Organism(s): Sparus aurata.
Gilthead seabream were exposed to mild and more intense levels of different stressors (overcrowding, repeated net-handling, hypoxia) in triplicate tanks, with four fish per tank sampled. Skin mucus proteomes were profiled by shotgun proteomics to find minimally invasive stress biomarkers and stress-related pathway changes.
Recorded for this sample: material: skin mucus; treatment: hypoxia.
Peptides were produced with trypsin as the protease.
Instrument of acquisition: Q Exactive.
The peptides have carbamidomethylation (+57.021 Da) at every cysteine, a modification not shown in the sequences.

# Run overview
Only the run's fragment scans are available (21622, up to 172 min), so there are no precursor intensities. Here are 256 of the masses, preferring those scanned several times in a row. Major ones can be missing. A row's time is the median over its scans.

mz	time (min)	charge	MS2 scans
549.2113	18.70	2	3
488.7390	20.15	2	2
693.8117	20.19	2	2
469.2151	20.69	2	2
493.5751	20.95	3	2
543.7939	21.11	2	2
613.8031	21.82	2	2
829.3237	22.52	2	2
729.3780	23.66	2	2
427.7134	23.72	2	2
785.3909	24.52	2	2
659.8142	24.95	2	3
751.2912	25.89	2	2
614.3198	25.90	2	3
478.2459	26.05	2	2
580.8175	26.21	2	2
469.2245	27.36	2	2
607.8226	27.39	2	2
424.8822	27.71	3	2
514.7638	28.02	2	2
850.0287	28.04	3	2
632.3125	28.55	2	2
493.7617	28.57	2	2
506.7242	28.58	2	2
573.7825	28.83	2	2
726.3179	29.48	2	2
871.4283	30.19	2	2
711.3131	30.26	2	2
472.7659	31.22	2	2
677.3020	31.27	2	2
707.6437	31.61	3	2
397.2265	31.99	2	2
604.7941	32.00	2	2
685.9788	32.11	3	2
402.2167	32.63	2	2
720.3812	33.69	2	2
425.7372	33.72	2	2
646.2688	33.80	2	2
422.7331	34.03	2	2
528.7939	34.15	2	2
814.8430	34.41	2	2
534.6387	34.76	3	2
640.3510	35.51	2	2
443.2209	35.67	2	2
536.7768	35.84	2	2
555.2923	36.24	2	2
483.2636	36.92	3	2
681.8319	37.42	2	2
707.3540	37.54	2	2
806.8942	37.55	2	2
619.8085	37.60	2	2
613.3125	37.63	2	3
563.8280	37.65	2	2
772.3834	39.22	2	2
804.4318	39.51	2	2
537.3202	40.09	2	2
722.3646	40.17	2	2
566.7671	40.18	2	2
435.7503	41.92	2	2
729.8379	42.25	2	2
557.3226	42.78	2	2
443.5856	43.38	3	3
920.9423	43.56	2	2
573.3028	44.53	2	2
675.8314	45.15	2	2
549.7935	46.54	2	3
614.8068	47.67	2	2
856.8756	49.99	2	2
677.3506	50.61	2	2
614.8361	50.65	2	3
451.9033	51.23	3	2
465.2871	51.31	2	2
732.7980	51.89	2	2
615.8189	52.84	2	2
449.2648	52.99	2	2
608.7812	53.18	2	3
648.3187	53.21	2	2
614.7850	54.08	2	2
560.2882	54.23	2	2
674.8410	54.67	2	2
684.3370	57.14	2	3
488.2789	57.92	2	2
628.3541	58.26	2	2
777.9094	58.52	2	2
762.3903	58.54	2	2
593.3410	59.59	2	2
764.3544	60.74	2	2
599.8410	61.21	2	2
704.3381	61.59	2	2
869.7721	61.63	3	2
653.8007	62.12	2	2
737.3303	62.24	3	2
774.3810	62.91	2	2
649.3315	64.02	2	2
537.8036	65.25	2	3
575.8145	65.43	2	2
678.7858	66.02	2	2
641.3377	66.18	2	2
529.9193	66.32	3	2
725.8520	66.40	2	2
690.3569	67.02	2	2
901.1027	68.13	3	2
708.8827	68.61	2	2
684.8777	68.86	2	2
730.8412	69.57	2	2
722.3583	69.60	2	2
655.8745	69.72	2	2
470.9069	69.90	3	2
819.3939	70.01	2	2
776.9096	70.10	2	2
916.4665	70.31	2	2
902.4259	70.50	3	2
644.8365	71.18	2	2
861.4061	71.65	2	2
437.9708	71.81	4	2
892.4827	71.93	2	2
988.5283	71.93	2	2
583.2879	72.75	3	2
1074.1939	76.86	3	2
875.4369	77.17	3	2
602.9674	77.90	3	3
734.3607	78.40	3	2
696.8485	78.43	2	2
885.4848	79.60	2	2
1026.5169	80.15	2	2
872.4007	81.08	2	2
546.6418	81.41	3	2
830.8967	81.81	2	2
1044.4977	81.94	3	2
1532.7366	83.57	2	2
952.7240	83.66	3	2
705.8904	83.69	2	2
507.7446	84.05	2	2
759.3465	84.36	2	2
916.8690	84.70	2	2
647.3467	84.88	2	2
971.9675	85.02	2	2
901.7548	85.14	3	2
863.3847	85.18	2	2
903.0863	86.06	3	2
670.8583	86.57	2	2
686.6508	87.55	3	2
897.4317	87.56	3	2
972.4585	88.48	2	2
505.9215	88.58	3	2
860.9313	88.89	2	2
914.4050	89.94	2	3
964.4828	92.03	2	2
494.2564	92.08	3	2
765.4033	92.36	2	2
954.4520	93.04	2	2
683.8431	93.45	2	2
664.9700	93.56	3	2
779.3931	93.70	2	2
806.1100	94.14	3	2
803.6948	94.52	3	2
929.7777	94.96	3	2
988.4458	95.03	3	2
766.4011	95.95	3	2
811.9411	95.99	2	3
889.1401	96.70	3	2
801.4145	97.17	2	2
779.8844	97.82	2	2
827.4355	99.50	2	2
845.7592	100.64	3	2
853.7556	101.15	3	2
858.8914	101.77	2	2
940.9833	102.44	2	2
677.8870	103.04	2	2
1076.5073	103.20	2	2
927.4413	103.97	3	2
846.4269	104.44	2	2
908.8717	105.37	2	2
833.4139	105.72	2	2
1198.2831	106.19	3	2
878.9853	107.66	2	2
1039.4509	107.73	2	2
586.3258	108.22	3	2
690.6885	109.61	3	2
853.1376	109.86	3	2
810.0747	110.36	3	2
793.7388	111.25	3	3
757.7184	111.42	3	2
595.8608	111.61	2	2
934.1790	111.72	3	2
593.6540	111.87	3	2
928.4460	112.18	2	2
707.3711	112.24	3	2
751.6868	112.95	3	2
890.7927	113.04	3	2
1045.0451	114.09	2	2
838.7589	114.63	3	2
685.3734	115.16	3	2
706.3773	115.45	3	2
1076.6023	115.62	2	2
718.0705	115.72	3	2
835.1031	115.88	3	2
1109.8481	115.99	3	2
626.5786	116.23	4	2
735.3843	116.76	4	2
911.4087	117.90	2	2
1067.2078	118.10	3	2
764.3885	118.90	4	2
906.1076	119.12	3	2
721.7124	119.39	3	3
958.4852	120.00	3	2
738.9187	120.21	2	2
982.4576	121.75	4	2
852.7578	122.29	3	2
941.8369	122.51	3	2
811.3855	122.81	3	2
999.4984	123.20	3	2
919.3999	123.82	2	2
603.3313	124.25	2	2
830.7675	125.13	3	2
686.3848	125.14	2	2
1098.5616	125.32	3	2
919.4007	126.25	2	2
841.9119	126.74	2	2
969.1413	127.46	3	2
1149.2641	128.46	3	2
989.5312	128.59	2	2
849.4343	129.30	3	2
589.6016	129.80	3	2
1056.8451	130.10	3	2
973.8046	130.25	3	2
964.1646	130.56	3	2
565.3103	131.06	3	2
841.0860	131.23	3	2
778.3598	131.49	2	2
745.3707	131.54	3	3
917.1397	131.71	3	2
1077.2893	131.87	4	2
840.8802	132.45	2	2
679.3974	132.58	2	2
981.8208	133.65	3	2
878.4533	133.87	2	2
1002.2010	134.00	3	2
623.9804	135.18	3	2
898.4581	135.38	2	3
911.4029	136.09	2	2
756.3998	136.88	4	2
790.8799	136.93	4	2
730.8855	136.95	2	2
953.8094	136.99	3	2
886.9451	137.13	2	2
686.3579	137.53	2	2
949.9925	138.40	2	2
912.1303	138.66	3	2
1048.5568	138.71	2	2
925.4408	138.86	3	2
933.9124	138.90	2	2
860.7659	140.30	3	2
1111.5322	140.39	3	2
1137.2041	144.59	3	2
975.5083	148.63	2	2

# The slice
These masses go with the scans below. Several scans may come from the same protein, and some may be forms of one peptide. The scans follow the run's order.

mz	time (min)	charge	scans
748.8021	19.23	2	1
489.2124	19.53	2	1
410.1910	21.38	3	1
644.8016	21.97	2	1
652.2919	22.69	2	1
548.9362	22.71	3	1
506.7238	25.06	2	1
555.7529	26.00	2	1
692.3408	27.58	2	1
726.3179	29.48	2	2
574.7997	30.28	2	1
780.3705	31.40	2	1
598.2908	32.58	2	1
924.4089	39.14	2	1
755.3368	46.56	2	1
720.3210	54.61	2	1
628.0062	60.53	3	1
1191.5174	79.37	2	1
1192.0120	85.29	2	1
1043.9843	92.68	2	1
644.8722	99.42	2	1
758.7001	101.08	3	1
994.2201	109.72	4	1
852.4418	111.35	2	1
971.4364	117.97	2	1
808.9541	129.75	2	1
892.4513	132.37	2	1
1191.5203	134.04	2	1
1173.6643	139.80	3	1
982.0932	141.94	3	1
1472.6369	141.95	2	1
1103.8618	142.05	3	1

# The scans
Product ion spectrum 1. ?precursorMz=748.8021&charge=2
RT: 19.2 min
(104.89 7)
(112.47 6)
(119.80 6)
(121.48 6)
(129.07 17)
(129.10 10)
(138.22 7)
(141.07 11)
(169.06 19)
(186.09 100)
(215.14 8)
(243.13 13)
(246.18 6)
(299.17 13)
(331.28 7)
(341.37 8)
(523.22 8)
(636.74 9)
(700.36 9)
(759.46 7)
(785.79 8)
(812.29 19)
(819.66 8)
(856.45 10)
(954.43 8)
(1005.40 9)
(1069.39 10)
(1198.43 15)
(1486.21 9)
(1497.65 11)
Fragment matches:
- y1-H2O, 129.10
- b2-NH3, 169.06
- b2, 186.09
- IE-CO internal, 215.14
- IE internal, 243.13
- b3, 299.17
- y4, 523.22
- y6, 812.29
- y8, 1069.39
- y9, 1198.43
Best candidate: GQIEEQCENM[+15.9949]DK
Reliability: 90%
From: Pre-mRNA-processing factor 6 (PRPF6, A0A671WGW6)

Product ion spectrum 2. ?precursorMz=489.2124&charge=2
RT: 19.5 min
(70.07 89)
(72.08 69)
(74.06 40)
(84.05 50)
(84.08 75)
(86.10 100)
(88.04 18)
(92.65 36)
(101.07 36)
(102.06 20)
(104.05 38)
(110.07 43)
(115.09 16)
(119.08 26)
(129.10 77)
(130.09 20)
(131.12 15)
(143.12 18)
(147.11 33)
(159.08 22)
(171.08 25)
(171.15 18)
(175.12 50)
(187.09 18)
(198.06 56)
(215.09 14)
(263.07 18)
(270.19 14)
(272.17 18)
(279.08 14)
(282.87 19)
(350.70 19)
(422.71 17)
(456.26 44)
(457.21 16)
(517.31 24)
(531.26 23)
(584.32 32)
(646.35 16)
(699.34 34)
Fragment matches:
- imm. P, 70.07
- imm. D, 88.04
- imm. M, 104.05
- y1, 175.12
- b2-CH4SO, 215.09
- y2, 272.17
- b2, 279.08
- y4, 456.26
- precursor-CH4SO^2, 457.21
- y6, 584.32
- y7, 699.34
Best candidate: M[+15.9949]MDGAPSPR
Reliability: 55%
Alternative assignments: MM[+15.9949]DGAPSPR (confidence 45%)
Too few site-determining ions to place the modification firmly.
From: Sulfotransferase (sult6b1, A0A671W982)

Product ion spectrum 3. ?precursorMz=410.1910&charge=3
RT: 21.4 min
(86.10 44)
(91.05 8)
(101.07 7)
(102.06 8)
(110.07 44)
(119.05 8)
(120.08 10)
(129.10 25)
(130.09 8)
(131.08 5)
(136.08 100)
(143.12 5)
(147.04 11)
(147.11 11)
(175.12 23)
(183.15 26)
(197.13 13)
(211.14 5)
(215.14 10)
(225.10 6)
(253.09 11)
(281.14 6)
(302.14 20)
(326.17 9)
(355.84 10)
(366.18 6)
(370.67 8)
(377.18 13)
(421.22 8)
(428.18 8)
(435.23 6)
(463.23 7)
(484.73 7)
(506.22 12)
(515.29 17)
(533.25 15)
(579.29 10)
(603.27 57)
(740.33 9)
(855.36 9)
Fragment matches:
- imm. L/I, 86.10
- imm. E, 102.06
- imm. H, 110.07
- imm. Y, 136.08
- y1, 175.12
- PI-CO internal, 183.15
- PI internal, 211.14
- DH-CO internal, 225.10
- DH internal, 253.09
- y5^2, 302.14
- PID internal, 326.17
- y9^3, 355.84
- IDH internal, 366.18
- y6^2, 370.67
- y3, 377.18
- y7^2, 428.18
- PIDH internal, 463.23
- y8^2, 484.73
- y4, 506.22
- y9^2, 533.25
- y5, 603.27
- y6, 740.33
- y7, 855.36
Best candidate: YPIDHPESDR
Reliability: 99%
From: Grass carp reovirus (GCRV)-induced gene 2i (A0A671XFE0)

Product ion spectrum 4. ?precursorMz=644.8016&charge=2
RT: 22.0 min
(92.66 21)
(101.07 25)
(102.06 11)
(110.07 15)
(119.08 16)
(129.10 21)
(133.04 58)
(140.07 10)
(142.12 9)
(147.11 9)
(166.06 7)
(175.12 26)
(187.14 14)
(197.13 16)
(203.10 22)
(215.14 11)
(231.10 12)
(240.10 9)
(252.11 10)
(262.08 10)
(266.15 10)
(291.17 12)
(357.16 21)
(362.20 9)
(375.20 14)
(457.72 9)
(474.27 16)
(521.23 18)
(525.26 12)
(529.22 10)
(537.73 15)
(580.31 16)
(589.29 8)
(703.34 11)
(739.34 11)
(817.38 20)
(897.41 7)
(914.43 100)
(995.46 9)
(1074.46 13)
Fragment matches:
- imm. E, 102.06
- imm. C(cam), 133.04
- y1, 175.12
- a2, 187.14
- b2-H2O, 197.13
- b2, 215.14
- TC internal, 262.08
- b3-H2O, 357.16
- y3, 375.20
- y8^2, 457.72
- y4, 474.27
- y9-NH3^2, 529.22
- y9^2, 537.73
- y5, 589.29
- y6, 703.34
- y7, 817.38
- y8-NH3, 897.41
- y8, 914.43
- y9, 1074.46
Best candidate: ITCPNNDVAER
Reliability: 99%
From: Carboxylic ester hydrolase (LOC115580822, A0A671U843)

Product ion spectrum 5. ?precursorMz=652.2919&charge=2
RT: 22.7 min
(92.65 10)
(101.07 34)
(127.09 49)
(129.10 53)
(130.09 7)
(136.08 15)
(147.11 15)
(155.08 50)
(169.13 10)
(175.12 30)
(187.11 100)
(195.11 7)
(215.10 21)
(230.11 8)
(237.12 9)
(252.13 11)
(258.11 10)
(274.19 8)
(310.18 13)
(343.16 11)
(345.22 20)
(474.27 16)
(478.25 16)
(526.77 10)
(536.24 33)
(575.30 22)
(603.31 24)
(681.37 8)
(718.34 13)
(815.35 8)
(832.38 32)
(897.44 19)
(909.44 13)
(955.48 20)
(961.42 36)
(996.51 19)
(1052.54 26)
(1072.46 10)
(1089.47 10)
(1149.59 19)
Fragment matches:
- imm. Q, 101.07
- y1, 175.12
- a2, 187.11
- b2, 215.10
- QE-CO internal, 230.11
- QE internal, 258.11
- y2, 274.19
- b3, 343.16
- y3, 345.22
- y4, 474.27
- y9-H2O^2, 536.24
- y5, 603.31
- y6, 718.34
- y7-NH3, 815.35
- y7, 832.38
- y8, 961.42
- y9-NH3, 1072.46
- y9, 1089.47
Best candidate: DVQENDEEAVR
Reliability: 99%
From: Proteasome 26S subunit, non-ATPase 11b (PSMD11, A0A671XNT5)

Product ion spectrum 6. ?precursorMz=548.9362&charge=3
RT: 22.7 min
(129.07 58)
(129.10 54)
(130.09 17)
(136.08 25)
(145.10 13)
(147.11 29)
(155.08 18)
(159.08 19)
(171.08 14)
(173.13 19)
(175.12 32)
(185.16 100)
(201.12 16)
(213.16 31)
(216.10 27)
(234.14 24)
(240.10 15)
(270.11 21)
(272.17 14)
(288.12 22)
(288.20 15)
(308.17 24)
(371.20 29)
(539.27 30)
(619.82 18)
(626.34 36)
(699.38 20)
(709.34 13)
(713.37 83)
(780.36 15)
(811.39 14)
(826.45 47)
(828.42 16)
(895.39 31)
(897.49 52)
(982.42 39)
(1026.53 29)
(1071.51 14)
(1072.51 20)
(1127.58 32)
Fragment matches:
- b2, 129.07
- y1, 175.12
- b3, 216.10
- y2, 288.20
- y5, 626.34
- y6, 713.37
- y7, 826.45
- y8, 897.49
- y9, 1026.53
- y10, 1127.58
Best candidate: GASSSQTEALSSNHLR
Reliability: 99%
From: B30.2/SPRY domain-containing protein (A0A671YYP9)

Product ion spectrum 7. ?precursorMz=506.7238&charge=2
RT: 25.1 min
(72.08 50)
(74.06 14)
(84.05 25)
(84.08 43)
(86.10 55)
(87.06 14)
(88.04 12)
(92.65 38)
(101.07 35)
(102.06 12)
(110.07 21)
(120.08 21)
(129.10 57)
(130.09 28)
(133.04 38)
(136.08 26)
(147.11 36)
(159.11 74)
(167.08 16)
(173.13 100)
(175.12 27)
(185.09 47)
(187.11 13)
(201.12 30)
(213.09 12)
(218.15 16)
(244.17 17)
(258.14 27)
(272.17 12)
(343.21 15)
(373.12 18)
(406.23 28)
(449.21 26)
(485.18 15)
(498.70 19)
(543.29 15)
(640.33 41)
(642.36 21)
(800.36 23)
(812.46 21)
Fragment matches:
- imm. T, 74.06
- imm. K-NH3, 84.08
- a1, 88.04
- imm. F, 120.08
- y1-H2O, 129.10
- y1-NH3, 130.09
- imm. C(cam), 133.04
- y1, 147.11
- a2, 185.09
- y2-NH3, 201.12
- b2, 213.09
- y2, 218.15
- b3, 373.12
- y4, 406.23
- y8^2, 449.21
- y6, 640.33
- y7, 800.36
Best candidate: DPCSFSTAK
Reliability: 99%
From: VWFD domain-containing protein (A0A671WTC0)

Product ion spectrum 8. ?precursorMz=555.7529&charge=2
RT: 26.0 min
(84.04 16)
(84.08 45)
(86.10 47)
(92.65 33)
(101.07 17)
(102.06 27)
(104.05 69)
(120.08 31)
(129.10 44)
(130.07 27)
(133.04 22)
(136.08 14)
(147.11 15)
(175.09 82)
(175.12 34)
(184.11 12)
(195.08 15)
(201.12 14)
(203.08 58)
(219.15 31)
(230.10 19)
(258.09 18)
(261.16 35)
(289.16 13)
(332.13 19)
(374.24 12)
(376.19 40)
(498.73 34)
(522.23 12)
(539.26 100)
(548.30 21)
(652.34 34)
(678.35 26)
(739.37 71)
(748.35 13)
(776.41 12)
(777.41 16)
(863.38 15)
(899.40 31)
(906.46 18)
Fragment matches:
- imm. L/I, 86.10
- imm. C(cam), 133.04
- imm. Y, 136.08
- y1, 175.12
- a2, 184.11
- b2-NH3, 195.08
- y2, 289.16
- y3, 376.19
- y8^2, 498.73
- y4-NH3, 522.23
- y4, 539.26
- y5, 652.34
- y6, 739.37
- y7, 899.40
Best candidate: NPCSLYSNR
Reliability: 99%
From: VWFD domain-containing protein (A0A671WTC0)
Probable co-eluting peptide: MAEVESSINK (2+), giving y1 147.11, b2 203.08, y2 261.16, b3 332.13, y3 374.24, y5 548.30, y7 776.41

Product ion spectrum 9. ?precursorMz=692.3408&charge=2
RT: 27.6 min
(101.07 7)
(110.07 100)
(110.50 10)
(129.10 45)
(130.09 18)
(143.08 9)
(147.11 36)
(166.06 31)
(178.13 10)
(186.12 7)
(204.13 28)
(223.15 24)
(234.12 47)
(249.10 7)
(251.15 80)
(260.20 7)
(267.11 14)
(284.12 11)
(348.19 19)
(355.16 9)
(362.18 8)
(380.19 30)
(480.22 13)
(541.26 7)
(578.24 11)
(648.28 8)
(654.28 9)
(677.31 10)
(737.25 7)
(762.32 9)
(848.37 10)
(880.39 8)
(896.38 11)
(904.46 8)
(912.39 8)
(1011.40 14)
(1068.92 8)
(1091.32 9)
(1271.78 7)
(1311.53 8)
Fragment matches:
- imm. H, 110.07
- y1-H2O, 129.10
- y1-NH3, 130.09
- b2, 143.08
- y1, 147.11
- a3, 186.12
- y2, 260.20
- b5, 480.22
- b9, 896.38
- y8, 904.46
- b10, 1011.40
Best candidate: AAAEHASEEDILK
Reliability: 99%
From: Neurobeachin (LRBA, A0A671U652)
Probable co-eluting peptide: LHETAAMAAQHSM[+15.9949]VDDGSGK (3+), giving y2 204.13, b2 251.15, y4 348.19, b3 380.19, y6 578.24, y7 677.31

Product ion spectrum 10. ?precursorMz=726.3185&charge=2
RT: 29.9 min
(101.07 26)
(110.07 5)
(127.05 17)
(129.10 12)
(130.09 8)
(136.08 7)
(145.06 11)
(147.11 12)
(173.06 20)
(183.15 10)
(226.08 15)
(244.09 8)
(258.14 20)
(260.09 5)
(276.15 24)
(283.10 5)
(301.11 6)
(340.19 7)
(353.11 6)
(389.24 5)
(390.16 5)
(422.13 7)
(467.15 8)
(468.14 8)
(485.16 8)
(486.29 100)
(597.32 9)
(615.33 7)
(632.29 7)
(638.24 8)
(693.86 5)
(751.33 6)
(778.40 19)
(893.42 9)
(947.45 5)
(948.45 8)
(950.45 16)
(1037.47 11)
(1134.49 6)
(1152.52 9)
Fragment matches:
- imm. Q, 101.07
- y1-H2O, 129.10
- y1-NH3, 130.09
- imm. Y, 136.08
- a2, 145.06
- y1, 147.11
- b2, 173.06
- DQ internal, 244.09
- y2-H2O, 258.14
- SGD internal, 260.09
- y2, 276.15
- b3-H2O, 283.10
- b3, 301.11
- EPI internal, 340.19
- y3, 389.24
- YEP internal, 390.16
- b5-NH3, 485.16
- y4, 486.29
- y5-H2O, 597.32
- y5, 615.33
- y6, 778.40
- y7, 893.42
- y8, 950.45
- y9, 1037.47
- y10-NH3, 1134.49
Best candidate: GDQNSGDYEPIEK
Reliability: 99%
From: VWFD domain-containing protein (A0A671WTC0)

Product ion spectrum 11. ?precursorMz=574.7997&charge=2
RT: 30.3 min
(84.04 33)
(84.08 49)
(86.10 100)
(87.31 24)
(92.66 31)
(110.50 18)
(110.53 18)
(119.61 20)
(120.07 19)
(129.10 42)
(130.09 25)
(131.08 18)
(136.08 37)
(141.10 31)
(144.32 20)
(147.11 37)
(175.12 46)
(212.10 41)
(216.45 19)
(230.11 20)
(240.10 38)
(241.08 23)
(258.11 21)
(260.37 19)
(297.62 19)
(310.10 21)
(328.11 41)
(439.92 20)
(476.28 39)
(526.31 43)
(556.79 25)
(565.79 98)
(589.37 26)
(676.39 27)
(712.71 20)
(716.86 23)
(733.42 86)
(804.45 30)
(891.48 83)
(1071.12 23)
Fragment matches:
- imm. E-H2O, 84.04
- imm. L/I, 86.10
- y1, 175.12
- a2, 230.11
- b2-H2O, 240.10
- b2-NH3, 241.08
- b2, 258.11
- b3-NH3, 328.11
- y4, 476.28
- precursor-H2O^2, 565.79
- y5, 589.37
- y6, 676.39
- y7, 733.42
- y8, 804.45
- y9, 891.48
Best candidate: QESAGSLSTIR
Reliability: 99%
From: Neurobeachin (LRBA, A0A671U652)

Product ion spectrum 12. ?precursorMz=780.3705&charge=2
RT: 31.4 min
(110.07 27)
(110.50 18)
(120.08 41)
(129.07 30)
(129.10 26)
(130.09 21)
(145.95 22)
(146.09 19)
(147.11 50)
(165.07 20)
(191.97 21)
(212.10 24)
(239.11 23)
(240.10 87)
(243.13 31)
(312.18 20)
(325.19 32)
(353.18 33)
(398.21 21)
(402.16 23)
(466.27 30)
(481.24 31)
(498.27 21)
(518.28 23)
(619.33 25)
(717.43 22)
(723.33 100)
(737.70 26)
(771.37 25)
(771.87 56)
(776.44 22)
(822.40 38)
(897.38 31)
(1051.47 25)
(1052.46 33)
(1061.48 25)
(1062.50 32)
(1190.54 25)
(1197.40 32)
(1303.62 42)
Fragment matches:
- imm. H, 110.07
- y1-H2O, 129.10
- y1-NH3, 130.09
- y1, 147.11
- b2-H2O, 239.11
- b2-NH3, 240.10
- b3-NH3, 353.18
- b4-H2O, 481.24
- y4, 518.28
- y5, 619.33
- precursor-H2O^2, 771.37
- y10, 1190.54
- y11, 1303.62
Best candidate: QQLESSMHTELEK
Reliability: 99%
From: UTP--glucose-1-phosphate uridylyltransferase (UGP2, A0A671TX71)

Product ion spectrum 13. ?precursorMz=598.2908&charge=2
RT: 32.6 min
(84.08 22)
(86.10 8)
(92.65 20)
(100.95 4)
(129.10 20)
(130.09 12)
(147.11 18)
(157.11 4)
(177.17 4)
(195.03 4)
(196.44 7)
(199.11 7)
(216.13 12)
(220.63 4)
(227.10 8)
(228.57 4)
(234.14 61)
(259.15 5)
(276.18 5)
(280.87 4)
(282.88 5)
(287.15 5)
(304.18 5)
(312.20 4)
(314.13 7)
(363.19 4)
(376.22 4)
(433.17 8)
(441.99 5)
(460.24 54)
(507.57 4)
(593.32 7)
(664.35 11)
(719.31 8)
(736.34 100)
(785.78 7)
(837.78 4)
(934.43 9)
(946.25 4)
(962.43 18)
Fragment matches:
- imm. K-NH3, 84.08
- y1-H2O, 129.10
- y1-NH3, 130.09
- y1, 147.11
- PE-CO internal, 199.11
- y2-H2O, 216.13
- PE internal, 227.10
- y2, 234.14
- a2, 276.18
- b2-NH3, 287.15
- b2, 304.18
- PES internal, 314.13
- y3, 363.19
- PGYD internal, 433.17
- y4, 460.24
- b6-NH3, 719.31
- b6, 736.34
- a8, 934.43
- b8, 962.43
Best candidate: RFPGYDPESK
Reliability: 99%
From: Large ribosomal subunit protein uL18 (RPL5, A0A671V307)

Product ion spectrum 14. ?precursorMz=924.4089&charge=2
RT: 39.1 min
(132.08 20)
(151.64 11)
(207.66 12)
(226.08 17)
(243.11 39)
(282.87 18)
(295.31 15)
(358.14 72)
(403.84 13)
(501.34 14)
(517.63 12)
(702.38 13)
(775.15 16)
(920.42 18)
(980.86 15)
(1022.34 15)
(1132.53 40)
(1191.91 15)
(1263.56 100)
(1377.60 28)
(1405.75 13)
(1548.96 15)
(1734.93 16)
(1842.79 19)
Fragment matches:
- b2-NH3, 226.08
- b2, 243.11
- b3, 358.14
- y11, 1263.56
- y12, 1377.60
Best candidate: NQDINPCIEESDASQK
Reliability: 90%
From: Coiled-coil-helix-coiled-coil-helix domain-containing protein 7 (CHCHD7, A0A671XEM7)

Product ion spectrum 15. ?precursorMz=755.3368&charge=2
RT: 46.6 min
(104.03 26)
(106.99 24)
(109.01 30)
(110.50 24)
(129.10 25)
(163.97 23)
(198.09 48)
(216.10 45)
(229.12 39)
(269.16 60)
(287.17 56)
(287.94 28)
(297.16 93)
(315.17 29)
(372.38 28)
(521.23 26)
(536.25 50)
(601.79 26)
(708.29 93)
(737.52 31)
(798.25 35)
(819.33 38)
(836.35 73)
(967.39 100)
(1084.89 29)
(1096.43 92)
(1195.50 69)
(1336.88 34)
Fragment matches:
- b3-H2O, 198.09
- b3, 216.10
- VE internal, 229.12
- a4, 287.17
- b4-H2O, 297.16
- b4, 315.17
- y4, 536.25
- y6, 708.29
- y7-NH3, 819.33
- y7, 836.35
- y8, 967.39
- y9, 1096.43
- y10, 1195.50
Best candidate: AGSVVEMQGDEMTR
Reliability: 99%
From: Isocitrate dehydrogenase [NADP] (IDH1, A0A671YFF8)

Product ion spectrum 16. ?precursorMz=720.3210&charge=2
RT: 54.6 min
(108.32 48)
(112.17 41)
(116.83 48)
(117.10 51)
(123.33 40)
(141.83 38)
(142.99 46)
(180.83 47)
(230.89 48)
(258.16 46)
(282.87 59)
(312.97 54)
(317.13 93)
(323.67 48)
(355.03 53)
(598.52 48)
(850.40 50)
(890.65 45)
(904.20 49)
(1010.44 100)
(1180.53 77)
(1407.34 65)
Fragment matches:
- b3, 317.13
- y8, 850.40
- y9, 1010.44
- y11, 1180.53
Best candidate: VCGLCGNFN[+0.9840]GNVK
Reliability: 50%
Alternative assignments: VCGLCGN[+0.9840]FNGNVK (confidence 15%); VCGLCGNFNGN[+0.9840]VK (confidence 10%)
Too few site-determining ions to place the modification firmly.
From: VWFD domain-containing protein (A0A671WTC0), if the peptide is right

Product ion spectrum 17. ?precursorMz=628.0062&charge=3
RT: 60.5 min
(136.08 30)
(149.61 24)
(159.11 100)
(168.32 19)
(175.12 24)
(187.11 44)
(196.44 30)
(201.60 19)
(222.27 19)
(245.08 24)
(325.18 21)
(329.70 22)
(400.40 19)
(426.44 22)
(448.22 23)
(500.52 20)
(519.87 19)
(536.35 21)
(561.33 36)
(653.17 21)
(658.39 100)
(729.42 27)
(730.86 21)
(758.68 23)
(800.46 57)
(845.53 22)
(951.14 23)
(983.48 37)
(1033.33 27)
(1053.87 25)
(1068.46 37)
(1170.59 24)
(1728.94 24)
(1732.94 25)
Fragment matches:
- y1, 175.12
- y6^2, 329.70
- y5, 561.33
- y6, 658.39
- y7, 729.42
- y8, 800.46
- b10, 983.48
Best candidate: ALSTSHVDTAVAAPSSVLR
Reliability: 90%
From: Polypyrimidine tract-binding protein 1 (PTBP1, A0A671UKX6)

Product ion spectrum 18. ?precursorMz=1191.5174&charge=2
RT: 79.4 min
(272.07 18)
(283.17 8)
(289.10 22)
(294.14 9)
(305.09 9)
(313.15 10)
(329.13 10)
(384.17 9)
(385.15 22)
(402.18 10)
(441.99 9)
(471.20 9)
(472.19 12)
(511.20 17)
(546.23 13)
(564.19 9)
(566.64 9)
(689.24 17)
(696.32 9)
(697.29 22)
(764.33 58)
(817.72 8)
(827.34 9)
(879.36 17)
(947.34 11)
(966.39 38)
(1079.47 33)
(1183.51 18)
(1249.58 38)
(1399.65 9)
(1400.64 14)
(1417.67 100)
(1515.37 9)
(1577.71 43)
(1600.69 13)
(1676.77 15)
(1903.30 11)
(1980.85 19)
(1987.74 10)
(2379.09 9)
Fragment matches:
- b2-NH3, 272.07
- b2, 289.10
- SGC internal, 305.09
- CPA internal, 329.13
- b3-H2O, 384.17
- b3-NH3, 385.15
- b3, 402.18
- b4-H2O, 471.20
- b4-NH3, 472.19
- b5, 546.23
- b6-NH3, 689.24
- y8, 764.33
- y9, 879.36
- b8-H2O, 947.34
- y10, 966.39
- y11, 1079.47
- y13, 1249.58
- y15-H2O, 1399.65
- y15-NH3, 1400.64
- y15, 1417.67
- y16, 1577.71
- b15-H2O, 1600.69
- y17, 1676.77
- y20, 1980.85
Best candidate: QCISGCVCPAGLLSDGNGGCTAK
Reliability: 99%
From: VWFD domain-containing protein (A0A671WTC0)

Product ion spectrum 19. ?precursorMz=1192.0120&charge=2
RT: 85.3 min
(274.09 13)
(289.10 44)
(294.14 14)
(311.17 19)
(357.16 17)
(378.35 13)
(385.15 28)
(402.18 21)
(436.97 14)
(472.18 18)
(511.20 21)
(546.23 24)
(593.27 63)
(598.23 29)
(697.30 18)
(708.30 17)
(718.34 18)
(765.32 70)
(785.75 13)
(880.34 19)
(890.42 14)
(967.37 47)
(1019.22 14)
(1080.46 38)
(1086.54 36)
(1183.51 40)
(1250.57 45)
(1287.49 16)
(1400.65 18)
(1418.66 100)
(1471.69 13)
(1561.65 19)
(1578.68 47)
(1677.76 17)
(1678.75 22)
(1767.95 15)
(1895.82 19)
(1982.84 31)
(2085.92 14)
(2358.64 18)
Relative to scan 18, the neutral mass is about 0.99 Da heavier. Shared peaks include that scan's b2, b3 and b5. Moved by the same mass: scan 18's y8 to 765.32, y9 to 880.34, y10 to 967.37, y11 to 1080.46, y13 to 1250.57.
Fragment matches:
- b2, 289.10
- VCP internal, 357.16
- b3-NH3, 385.15
- b3, 402.18
- b4-NH3, 472.18
- b5, 546.23
- y6, 593.27
- y7, 708.30
- y8, 765.32
- y9, 880.34
- y10, 967.37
- y11, 1080.46
- y13, 1250.57
- y15-H2O, 1400.65
- y15, 1418.66
- y16-NH3, 1561.65
- y16, 1578.68
- y17, 1677.76
- y17 isotope, 1678.75
Best candidate: QCISGCVCPAGLLSDGN[+0.9840]GGCTAK
Reliability: 99%
From: VWFD domain-containing protein (A0A671WTC0)

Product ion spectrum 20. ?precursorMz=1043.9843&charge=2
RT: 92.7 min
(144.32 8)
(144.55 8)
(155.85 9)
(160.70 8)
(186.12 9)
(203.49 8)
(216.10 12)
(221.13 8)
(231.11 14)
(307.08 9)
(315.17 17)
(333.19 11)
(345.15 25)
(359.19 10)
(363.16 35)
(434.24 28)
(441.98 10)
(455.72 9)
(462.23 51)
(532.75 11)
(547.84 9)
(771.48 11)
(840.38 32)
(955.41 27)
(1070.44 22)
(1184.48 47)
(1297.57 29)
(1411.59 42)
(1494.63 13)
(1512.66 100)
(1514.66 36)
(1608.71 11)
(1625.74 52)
Fragment matches:
- TN internal, 216.10
- a2, 221.13
- b2-H2O, 231.11
- TNV internal, 315.17
- y3, 333.19
- b3-H2O, 345.15
- b3, 363.16
- a4, 434.24
- b4, 462.23
- y7, 840.38
- y8, 955.41
- y9, 1070.44
- y10, 1184.48
- y11, 1297.57
- y12, 1411.59
- y13-H2O, 1494.63
- y13, 1512.66
- b14-NH3, 1608.71
- b14, 1625.74
Best candidate: FTNVITNLNDDYNTETGR
Reliability: 99%
From: Complement C1q subcomponent subunit C-like (LOC115583286, A0A671UH96)

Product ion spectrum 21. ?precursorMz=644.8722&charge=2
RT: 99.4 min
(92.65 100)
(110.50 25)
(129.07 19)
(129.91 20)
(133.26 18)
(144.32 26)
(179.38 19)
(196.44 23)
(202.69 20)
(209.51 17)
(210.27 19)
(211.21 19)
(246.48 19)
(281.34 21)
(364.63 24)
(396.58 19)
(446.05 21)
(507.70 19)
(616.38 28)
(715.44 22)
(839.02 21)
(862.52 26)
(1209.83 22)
Fragment matches:
- y6, 616.38
- y7, 715.44
- y8, 862.52
Best candidate: QQGIFVIGIGTR
Reliability: 90%
From: VWFA domain-containing protein (A0A671VBJ5)

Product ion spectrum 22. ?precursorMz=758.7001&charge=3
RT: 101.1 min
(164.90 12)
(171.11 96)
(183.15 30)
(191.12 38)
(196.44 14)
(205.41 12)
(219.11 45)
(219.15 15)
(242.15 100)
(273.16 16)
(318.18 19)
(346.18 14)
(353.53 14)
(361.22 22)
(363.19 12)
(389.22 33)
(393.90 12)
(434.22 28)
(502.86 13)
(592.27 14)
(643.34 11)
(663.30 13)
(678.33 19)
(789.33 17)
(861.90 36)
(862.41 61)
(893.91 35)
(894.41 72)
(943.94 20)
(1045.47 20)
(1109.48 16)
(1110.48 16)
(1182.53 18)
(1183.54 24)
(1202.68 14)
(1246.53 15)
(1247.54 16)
Fragment matches:
- b2, 171.11
- b3, 242.15
- VAF internal, 318.18
- a4, 361.22
- y3, 363.19
- b4, 389.22
- y4, 434.22
- PISGWH internal, 678.33
- y16-CH4SO^2, 861.90
- y16-CH4SO^2 isotope, 862.41
- y16^2, 893.91
- y16^2 isotope, 894.41
- y10-CH4SO, 1045.47
- y10, 1109.48
- y10 isotope, 1110.48
- y11-CH4SO, 1182.53
- y11-CH4SO isotope, 1183.54
- y11, 1246.53
- y11 isotope, 1247.54
Best candidate: AVAFVPISGWHGDNM[+15.9949]LEASEK
Reliability: 90%
From: Elongation factor 1-alpha (LOC115578801, A0A671YTW0)

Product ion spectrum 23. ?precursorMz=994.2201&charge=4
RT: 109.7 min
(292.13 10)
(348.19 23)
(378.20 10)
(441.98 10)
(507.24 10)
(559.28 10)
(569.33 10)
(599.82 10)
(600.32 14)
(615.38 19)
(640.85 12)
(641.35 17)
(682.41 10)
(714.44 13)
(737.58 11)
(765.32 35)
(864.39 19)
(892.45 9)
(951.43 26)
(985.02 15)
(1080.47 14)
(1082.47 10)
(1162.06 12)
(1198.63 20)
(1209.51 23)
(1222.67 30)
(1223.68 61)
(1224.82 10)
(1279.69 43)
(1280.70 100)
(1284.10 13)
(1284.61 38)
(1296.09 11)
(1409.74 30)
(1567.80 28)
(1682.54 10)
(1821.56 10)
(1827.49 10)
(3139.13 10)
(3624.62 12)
Fragment matches:
- y4, 378.20
- y5, 507.24
- b5, 569.33
- b6, 682.41
- y7, 765.32
- y8, 864.39
- y9, 951.43
- y10, 1080.47
- y11, 1209.51
- b22^2, 1284.10
- b22^2 isotope, 1284.61
Best candidate: VNELLIKPEPLDSTEEKEEEEDVVEESVEEESGSK
Reliability: 90%
From: Epithelial splicing regulatory protein 1 (ESRP1, A0A671UHN3)

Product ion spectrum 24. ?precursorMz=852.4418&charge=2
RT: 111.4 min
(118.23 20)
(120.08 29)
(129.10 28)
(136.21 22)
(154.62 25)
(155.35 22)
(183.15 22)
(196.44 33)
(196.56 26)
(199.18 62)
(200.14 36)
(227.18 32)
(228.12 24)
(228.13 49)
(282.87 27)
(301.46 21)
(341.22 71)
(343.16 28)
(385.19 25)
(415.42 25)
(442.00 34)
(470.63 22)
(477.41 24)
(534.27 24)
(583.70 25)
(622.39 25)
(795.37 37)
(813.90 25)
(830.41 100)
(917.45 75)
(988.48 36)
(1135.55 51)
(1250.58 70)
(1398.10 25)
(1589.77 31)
Fragment matches:
- imm. F, 120.08
- y1-H2O, 129.10
- a2, 199.18
- IN-CO internal, 200.14
- b2, 227.18
- IN internal, 228.13
- b3, 341.22
- NID internal, 343.16
- y4, 534.27
- y7, 830.41
- y8, 917.45
- y9, 988.48
- y10, 1135.55
- y11, 1250.58
Best candidate: LINIDFASPAQSNWK
Reliability: 99%
From: Prolyl endopeptidase (PREP, A0A671WEK2)

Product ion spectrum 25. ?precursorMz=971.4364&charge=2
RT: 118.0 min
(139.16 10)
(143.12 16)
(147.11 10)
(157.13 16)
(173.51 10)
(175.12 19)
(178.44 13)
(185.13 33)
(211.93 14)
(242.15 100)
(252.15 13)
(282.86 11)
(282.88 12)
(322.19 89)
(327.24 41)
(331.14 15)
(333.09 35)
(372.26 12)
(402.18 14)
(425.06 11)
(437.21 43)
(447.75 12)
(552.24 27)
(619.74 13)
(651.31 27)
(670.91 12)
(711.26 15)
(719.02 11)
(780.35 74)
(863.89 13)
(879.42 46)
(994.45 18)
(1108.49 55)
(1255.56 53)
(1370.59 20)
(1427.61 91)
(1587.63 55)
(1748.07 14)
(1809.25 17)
Fragment matches:
- a2, 157.13
- y1, 175.12
- b2, 185.13
- b3, 242.15
- y2, 322.19
- GLC internal, 331.14
- CGD internal, 333.09
- AGLC internal, 402.18
- y3, 437.21
- y4, 552.24
- y5, 651.31
- y6, 780.35
- y7, 879.42
- y8, 994.45
- y9, 1108.49
- y10, 1255.56
- y11, 1370.59
- y12, 1427.61
- y13, 1587.63
Best candidate: LAGLCGDFNDVEVDDFR
Reliability: 99%
From: VWFD domain-containing protein (A0A671WTC0)

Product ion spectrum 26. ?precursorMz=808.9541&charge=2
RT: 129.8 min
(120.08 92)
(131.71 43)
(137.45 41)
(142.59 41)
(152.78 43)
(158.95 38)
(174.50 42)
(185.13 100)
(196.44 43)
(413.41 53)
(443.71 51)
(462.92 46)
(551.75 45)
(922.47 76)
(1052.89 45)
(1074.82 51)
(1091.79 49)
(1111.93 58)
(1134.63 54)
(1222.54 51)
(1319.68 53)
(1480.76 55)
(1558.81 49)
Fragment matches:
- imm. F, 120.08
- b2, 185.13
- y8, 922.47
- y10, 1134.63
- y13, 1319.68
Best candidate: ALIAGGLVESVFSPTR
Reliability: 90%
From: F-box protein 22 (FBXO22, A0A671WF76)

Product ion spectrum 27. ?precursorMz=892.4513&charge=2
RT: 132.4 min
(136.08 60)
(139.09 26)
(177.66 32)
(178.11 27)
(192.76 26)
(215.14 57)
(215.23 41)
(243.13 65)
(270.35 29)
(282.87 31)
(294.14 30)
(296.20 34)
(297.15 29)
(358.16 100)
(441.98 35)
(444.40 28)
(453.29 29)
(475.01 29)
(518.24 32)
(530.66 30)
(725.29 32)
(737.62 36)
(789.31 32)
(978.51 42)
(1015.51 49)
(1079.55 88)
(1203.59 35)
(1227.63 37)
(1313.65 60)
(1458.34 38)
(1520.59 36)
Fragment matches:
- a2, 215.14
- b2, 243.13
- b3, 358.16
- PFCL internal, 518.24
- y8, 978.51
- y9, 1079.55
- y11, 1313.65
Best candidate: LEDLSFTSPFCLQVK
Reliability: 90%
From: type I protein arginine methyltransferase (PRMT1, A0A671YIK0)

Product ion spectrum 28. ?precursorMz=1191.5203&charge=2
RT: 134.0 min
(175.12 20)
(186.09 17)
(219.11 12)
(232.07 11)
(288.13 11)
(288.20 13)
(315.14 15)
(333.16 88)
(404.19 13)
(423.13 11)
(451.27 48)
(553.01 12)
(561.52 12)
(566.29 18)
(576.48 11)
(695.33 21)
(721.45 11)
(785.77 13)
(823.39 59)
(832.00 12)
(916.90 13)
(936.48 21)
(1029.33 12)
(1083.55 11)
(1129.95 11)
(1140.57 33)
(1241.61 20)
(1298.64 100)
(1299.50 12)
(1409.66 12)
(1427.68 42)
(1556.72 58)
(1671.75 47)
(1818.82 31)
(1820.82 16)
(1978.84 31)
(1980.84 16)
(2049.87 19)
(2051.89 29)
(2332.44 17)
Fragment matches:
- y1, 175.12
- b2, 186.09
- AF internal, 219.11
- AC internal, 232.07
- y2, 288.20
- b3-H2O, 315.14
- b3, 333.16
- b4, 404.19
- CFD internal, 423.13
- y3, 451.27
- y4, 566.29
- y5, 695.33
- y6, 823.39
- y7, 936.48
- y8, 1083.55
- y9, 1140.57
- y10, 1241.61
- y11, 1298.64
- b12, 1299.50
- y12-H2O, 1409.66
- y12, 1427.68
- y13, 1556.72
- y14, 1671.75
- y15, 1818.82
- y16, 1978.84
- y17, 2049.87
Best candidate: NAFACFDEEGTGFIQEDYLR
Reliability: 99%
From: Myosin, light chain 12, genome duplicate 1 (myl12.1, A0A671TVD2)

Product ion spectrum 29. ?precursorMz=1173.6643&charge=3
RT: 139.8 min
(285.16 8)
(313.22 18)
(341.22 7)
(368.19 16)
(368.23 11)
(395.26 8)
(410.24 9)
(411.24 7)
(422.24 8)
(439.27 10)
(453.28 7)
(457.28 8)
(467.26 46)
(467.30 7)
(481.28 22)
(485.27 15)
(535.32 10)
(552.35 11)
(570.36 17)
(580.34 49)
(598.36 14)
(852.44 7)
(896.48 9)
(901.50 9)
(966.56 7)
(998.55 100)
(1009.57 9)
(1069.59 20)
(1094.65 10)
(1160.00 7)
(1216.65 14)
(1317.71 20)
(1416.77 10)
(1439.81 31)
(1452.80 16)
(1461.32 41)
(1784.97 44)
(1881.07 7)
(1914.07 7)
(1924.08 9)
Fragment matches:
- GGIG internal, 285.16
- a4, 313.22
- b4, 341.22
- PPNL internal, 422.24
- b6-H2O, 481.28
- a7, 570.36
- b7-H2O, 580.34
- b7, 598.36
- y8, 901.50
- y9, 998.55
- y10, 1069.59
- y11, 1216.65
- y12, 1317.71
- y13, 1416.77
- y17, 1784.97
Best candidate: IGGIGTVPVGRVETGVLKPGTLVTFAPPNLTTEVK selected as M+1
Reliability: 90%
From: Elongation factor 1-alpha (LOC115578801, A0A671YTW0)

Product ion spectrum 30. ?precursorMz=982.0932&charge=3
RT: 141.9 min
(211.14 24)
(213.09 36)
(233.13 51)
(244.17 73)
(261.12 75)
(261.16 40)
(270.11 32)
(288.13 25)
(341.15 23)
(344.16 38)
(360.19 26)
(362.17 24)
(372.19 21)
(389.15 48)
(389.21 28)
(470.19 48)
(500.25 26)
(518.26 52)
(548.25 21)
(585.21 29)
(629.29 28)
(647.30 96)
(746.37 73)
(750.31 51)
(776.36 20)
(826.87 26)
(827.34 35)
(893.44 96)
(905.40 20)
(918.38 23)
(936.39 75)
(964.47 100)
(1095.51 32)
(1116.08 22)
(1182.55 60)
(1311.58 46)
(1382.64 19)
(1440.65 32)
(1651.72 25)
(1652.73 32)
Fragment matches:
- DP internal, 213.09
- PY-CO internal, 233.13
- PY internal, 261.12
- y2, 261.16
- PDG internal, 270.11
- TW internal, 288.13
- PDGA internal, 341.15
- PYT-H2O internal, 344.16
- PYT internal, 362.17
- y3-NH3, 372.19
- b3, 389.15
- y3, 389.21
- PDGAE internal, 470.19
- y4-H2O, 500.25
- y4, 518.26
- PYTW internal, 548.25
- y5-H2O, 629.29
- y5, 647.30
- y6, 746.37
- b6, 750.31
- y7, 893.44
- b7-H2O, 918.38
- b7, 936.39
- y8, 964.47
- y9, 1095.51
- y10, 1182.55
- y11, 1311.58
- y15, 1651.72
- y15 isotope, 1652.73
Best candidate: ICDPYTWLEDPDGAESMAFVEEQNK
Reliability: 99%
From: Prolyl endopeptidase (LOC115579481, A0A671VWZ2)

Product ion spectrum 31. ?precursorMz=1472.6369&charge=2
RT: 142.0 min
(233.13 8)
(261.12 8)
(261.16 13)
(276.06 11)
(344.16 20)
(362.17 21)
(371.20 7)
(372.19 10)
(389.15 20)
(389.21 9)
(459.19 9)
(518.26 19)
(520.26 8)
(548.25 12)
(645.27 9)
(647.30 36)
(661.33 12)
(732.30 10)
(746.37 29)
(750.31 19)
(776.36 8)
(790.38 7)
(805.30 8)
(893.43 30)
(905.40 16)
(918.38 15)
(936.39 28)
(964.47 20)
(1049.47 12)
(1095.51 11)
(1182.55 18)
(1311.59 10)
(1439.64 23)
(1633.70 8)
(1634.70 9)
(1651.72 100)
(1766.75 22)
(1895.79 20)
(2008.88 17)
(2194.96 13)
Same neutral mass as scan 30, in a different charge state and at about the same time. The peaks in common include scan 30's y5, y6, y7, y8, y9, y10, y11 and y15.
Fragment matches:
- PY-CO internal, 233.13
- PY internal, 261.12
- y2, 261.16
- CD internal, 276.06
- PYT-H2O internal, 344.16
- PYT internal, 362.17
- y3-H2O, 371.20
- y3-NH3, 372.19
- b3, 389.15
- y3, 389.21
- y4, 518.26
- PYTW internal, 548.25
- y5, 647.30
- PYTWL internal, 661.33
- b6-H2O, 732.30
- y6, 746.37
- b6, 750.31
- PYTWLE internal, 790.38
- y7, 893.43
- b7-H2O, 918.38
- b7, 936.39
- y8, 964.47
- b8, 1049.47
- y9, 1095.51
- y10, 1182.55
- y11, 1311.59
- y13, 1439.64
- y15-NH3, 1634.70
- y15, 1651.72
- y16, 1766.75
- y17, 1895.79
- y18, 2008.88
- y19, 2194.96
Best candidate: ICDPYTWLEDPDGAESMAFVEEQNK
Reliability: 99%
From: Prolyl endopeptidase (LOC115579481, A0A671VWZ2)

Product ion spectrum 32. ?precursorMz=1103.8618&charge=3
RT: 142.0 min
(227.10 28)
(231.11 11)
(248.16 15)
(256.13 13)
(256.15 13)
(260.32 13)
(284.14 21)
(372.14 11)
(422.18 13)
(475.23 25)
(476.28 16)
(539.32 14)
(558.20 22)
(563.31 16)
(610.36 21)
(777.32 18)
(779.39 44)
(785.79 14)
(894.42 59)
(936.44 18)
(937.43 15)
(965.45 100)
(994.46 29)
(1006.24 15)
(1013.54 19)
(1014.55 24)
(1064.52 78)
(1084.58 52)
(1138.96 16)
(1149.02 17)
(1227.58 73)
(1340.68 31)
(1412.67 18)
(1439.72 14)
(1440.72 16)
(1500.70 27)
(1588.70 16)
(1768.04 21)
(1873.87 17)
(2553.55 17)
Fragment matches:
- PE internal, 227.10
- PW-CO internal, 256.15
- PW internal, 284.14
- b5, 475.23
- y4, 476.28
- PSGLAL internal, 539.32
- y5, 563.31
- y7, 779.39
- y8, 894.42
- y9, 965.45
- b11, 1013.54
- b11 isotope, 1014.55
- y10, 1064.52
- b12, 1084.58
- y20^2, 1149.02
- y11, 1227.58
- y12, 1340.68
- b15, 1439.72
- b15 isotope, 1440.72
- y13, 1500.70
Best candidate: AGFAQPSGLALAPEEPWSCLYVADSESSTIR
Reliability: 90%
From: NHL repeat-containing protein 2 (NHLRC2, A0A671X1Z6)

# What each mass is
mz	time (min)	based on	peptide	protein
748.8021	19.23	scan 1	GQIEEQCENM[+15.9949]DK	PRPF6
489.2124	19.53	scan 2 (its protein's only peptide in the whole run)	M[+15.9949]MDGAPSPR (site uncertain)	sult6b1 (rests on one peptide)
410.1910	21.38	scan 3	YPIDHPESDR	Grass carp reovirus (GCRV)-induced gene 2i (A0A671XFE0)
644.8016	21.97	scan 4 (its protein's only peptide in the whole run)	ITCPNNDVAER	Carboxylic ester hydrolase (A0A671U843) (rests on one peptide)
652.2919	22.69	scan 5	DVQENDEEAVR	PSMD11
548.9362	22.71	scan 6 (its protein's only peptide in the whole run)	GASSSQTEALSSNHLR	B30.2/SPRY domain-containing protein (A0A671YYP9) (rests on one peptide)
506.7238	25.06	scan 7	DPCSFSTAK	VWFD domain-containing protein (A0A671WTC0)
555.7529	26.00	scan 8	NPCSLYSNR	VWFD domain-containing protein (A0A671WTC0)
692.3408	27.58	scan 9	AAAEHASEEDILK	LRBA
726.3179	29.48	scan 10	GDQNSGDYEPIEK	VWFD domain-containing protein (A0A671WTC0)
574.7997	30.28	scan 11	QESAGSLSTIR	LRBA
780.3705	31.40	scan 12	QQLESSMHTELEK	UGP2
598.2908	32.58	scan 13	RFPGYDPESK	RPL5
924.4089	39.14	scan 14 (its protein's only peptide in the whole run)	NQDINPCIEESDASQK	CHCHD7 (rests on one peptide)
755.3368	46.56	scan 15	AGSVVEMQGDEMTR	IDH1
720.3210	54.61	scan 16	VCGLCGNFN[+0.9840]GNVK (uncertain)	VWFD domain-containing protein (A0A671WTC0), if the peptide is right
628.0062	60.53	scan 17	ALSTSHVDTAVAAPSSVLR	PTBP1
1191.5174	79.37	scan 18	QCISGCVCPAGLLSDGNGGCTAK	VWFD domain-containing protein (A0A671WTC0)
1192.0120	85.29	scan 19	QCISGCVCPAGLLSDGN[+0.9840]GGCTAK	VWFD domain-containing protein (A0A671WTC0)
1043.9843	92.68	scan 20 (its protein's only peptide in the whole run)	FTNVITNLNDDYNTETGR	Complement C1q subcomponent subunit C-like (A0A671UH96) (rests on one peptide)
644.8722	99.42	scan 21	QQGIFVIGIGTR	VWFA domain-containing protein (A0A671VBJ5)
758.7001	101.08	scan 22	AVAFVPISGWHGDNM[+15.9949]LEASEK	Elongation factor 1-alpha (A0A671YTW0)
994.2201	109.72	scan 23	VNELLIKPEPLDSTEEKEEEEDVVEESVEEESGSK	ESRP1
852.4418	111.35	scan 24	LINIDFASPAQSNWK	PREP
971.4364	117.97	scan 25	LAGLCGDFNDVEVDDFR	VWFD domain-containing protein (A0A671WTC0)
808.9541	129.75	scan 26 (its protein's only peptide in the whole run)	ALIAGGLVESVFSPTR	FBXO22 (rests on one peptide)
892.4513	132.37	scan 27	LEDLSFTSPFCLQVK	PRMT1
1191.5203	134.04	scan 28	NAFACFDEEGTGFIQEDYLR	myl12.1
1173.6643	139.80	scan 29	IGGIGTVPVGRVETGVLKPGTLVTFAPPNLTTEVK selected as M+1	Elongation factor 1-alpha (A0A671YTW0)
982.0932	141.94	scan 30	ICDPYTWLEDPDGAESMAFVEEQNK	Prolyl endopeptidase (A0A671VWZ2)
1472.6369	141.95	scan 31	ICDPYTWLEDPDGAESMAFVEEQNK	Prolyl endopeptidase (A0A671VWZ2)
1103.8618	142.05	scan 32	AGFAQPSGLALAPEEPWSCLYVADSESSTIR	NHLRC2

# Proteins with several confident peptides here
- Scans 7, 8, 10, 18, 19 and 25: 5 peptides of VWFD domain-containing protein (A0A671WTC0). These scans cover residues 489-505, 537-545, 759-781, 998-1006 and 1244-1256 of its 1322 residues. Scan 16 may belong here too.
- Scans 9 and 11: 2 peptides of Neurobeachin (LRBA, A0A671U652). These scans cover residues 939-949 and 2014-2026 of its 2863 residues.
- Scans 22 and 29: 2 peptides of Elongation factor 1-alpha (LOC115578801, A0A671YTW0). These scans cover residues 187-207 and 256-290 of its 462 residues.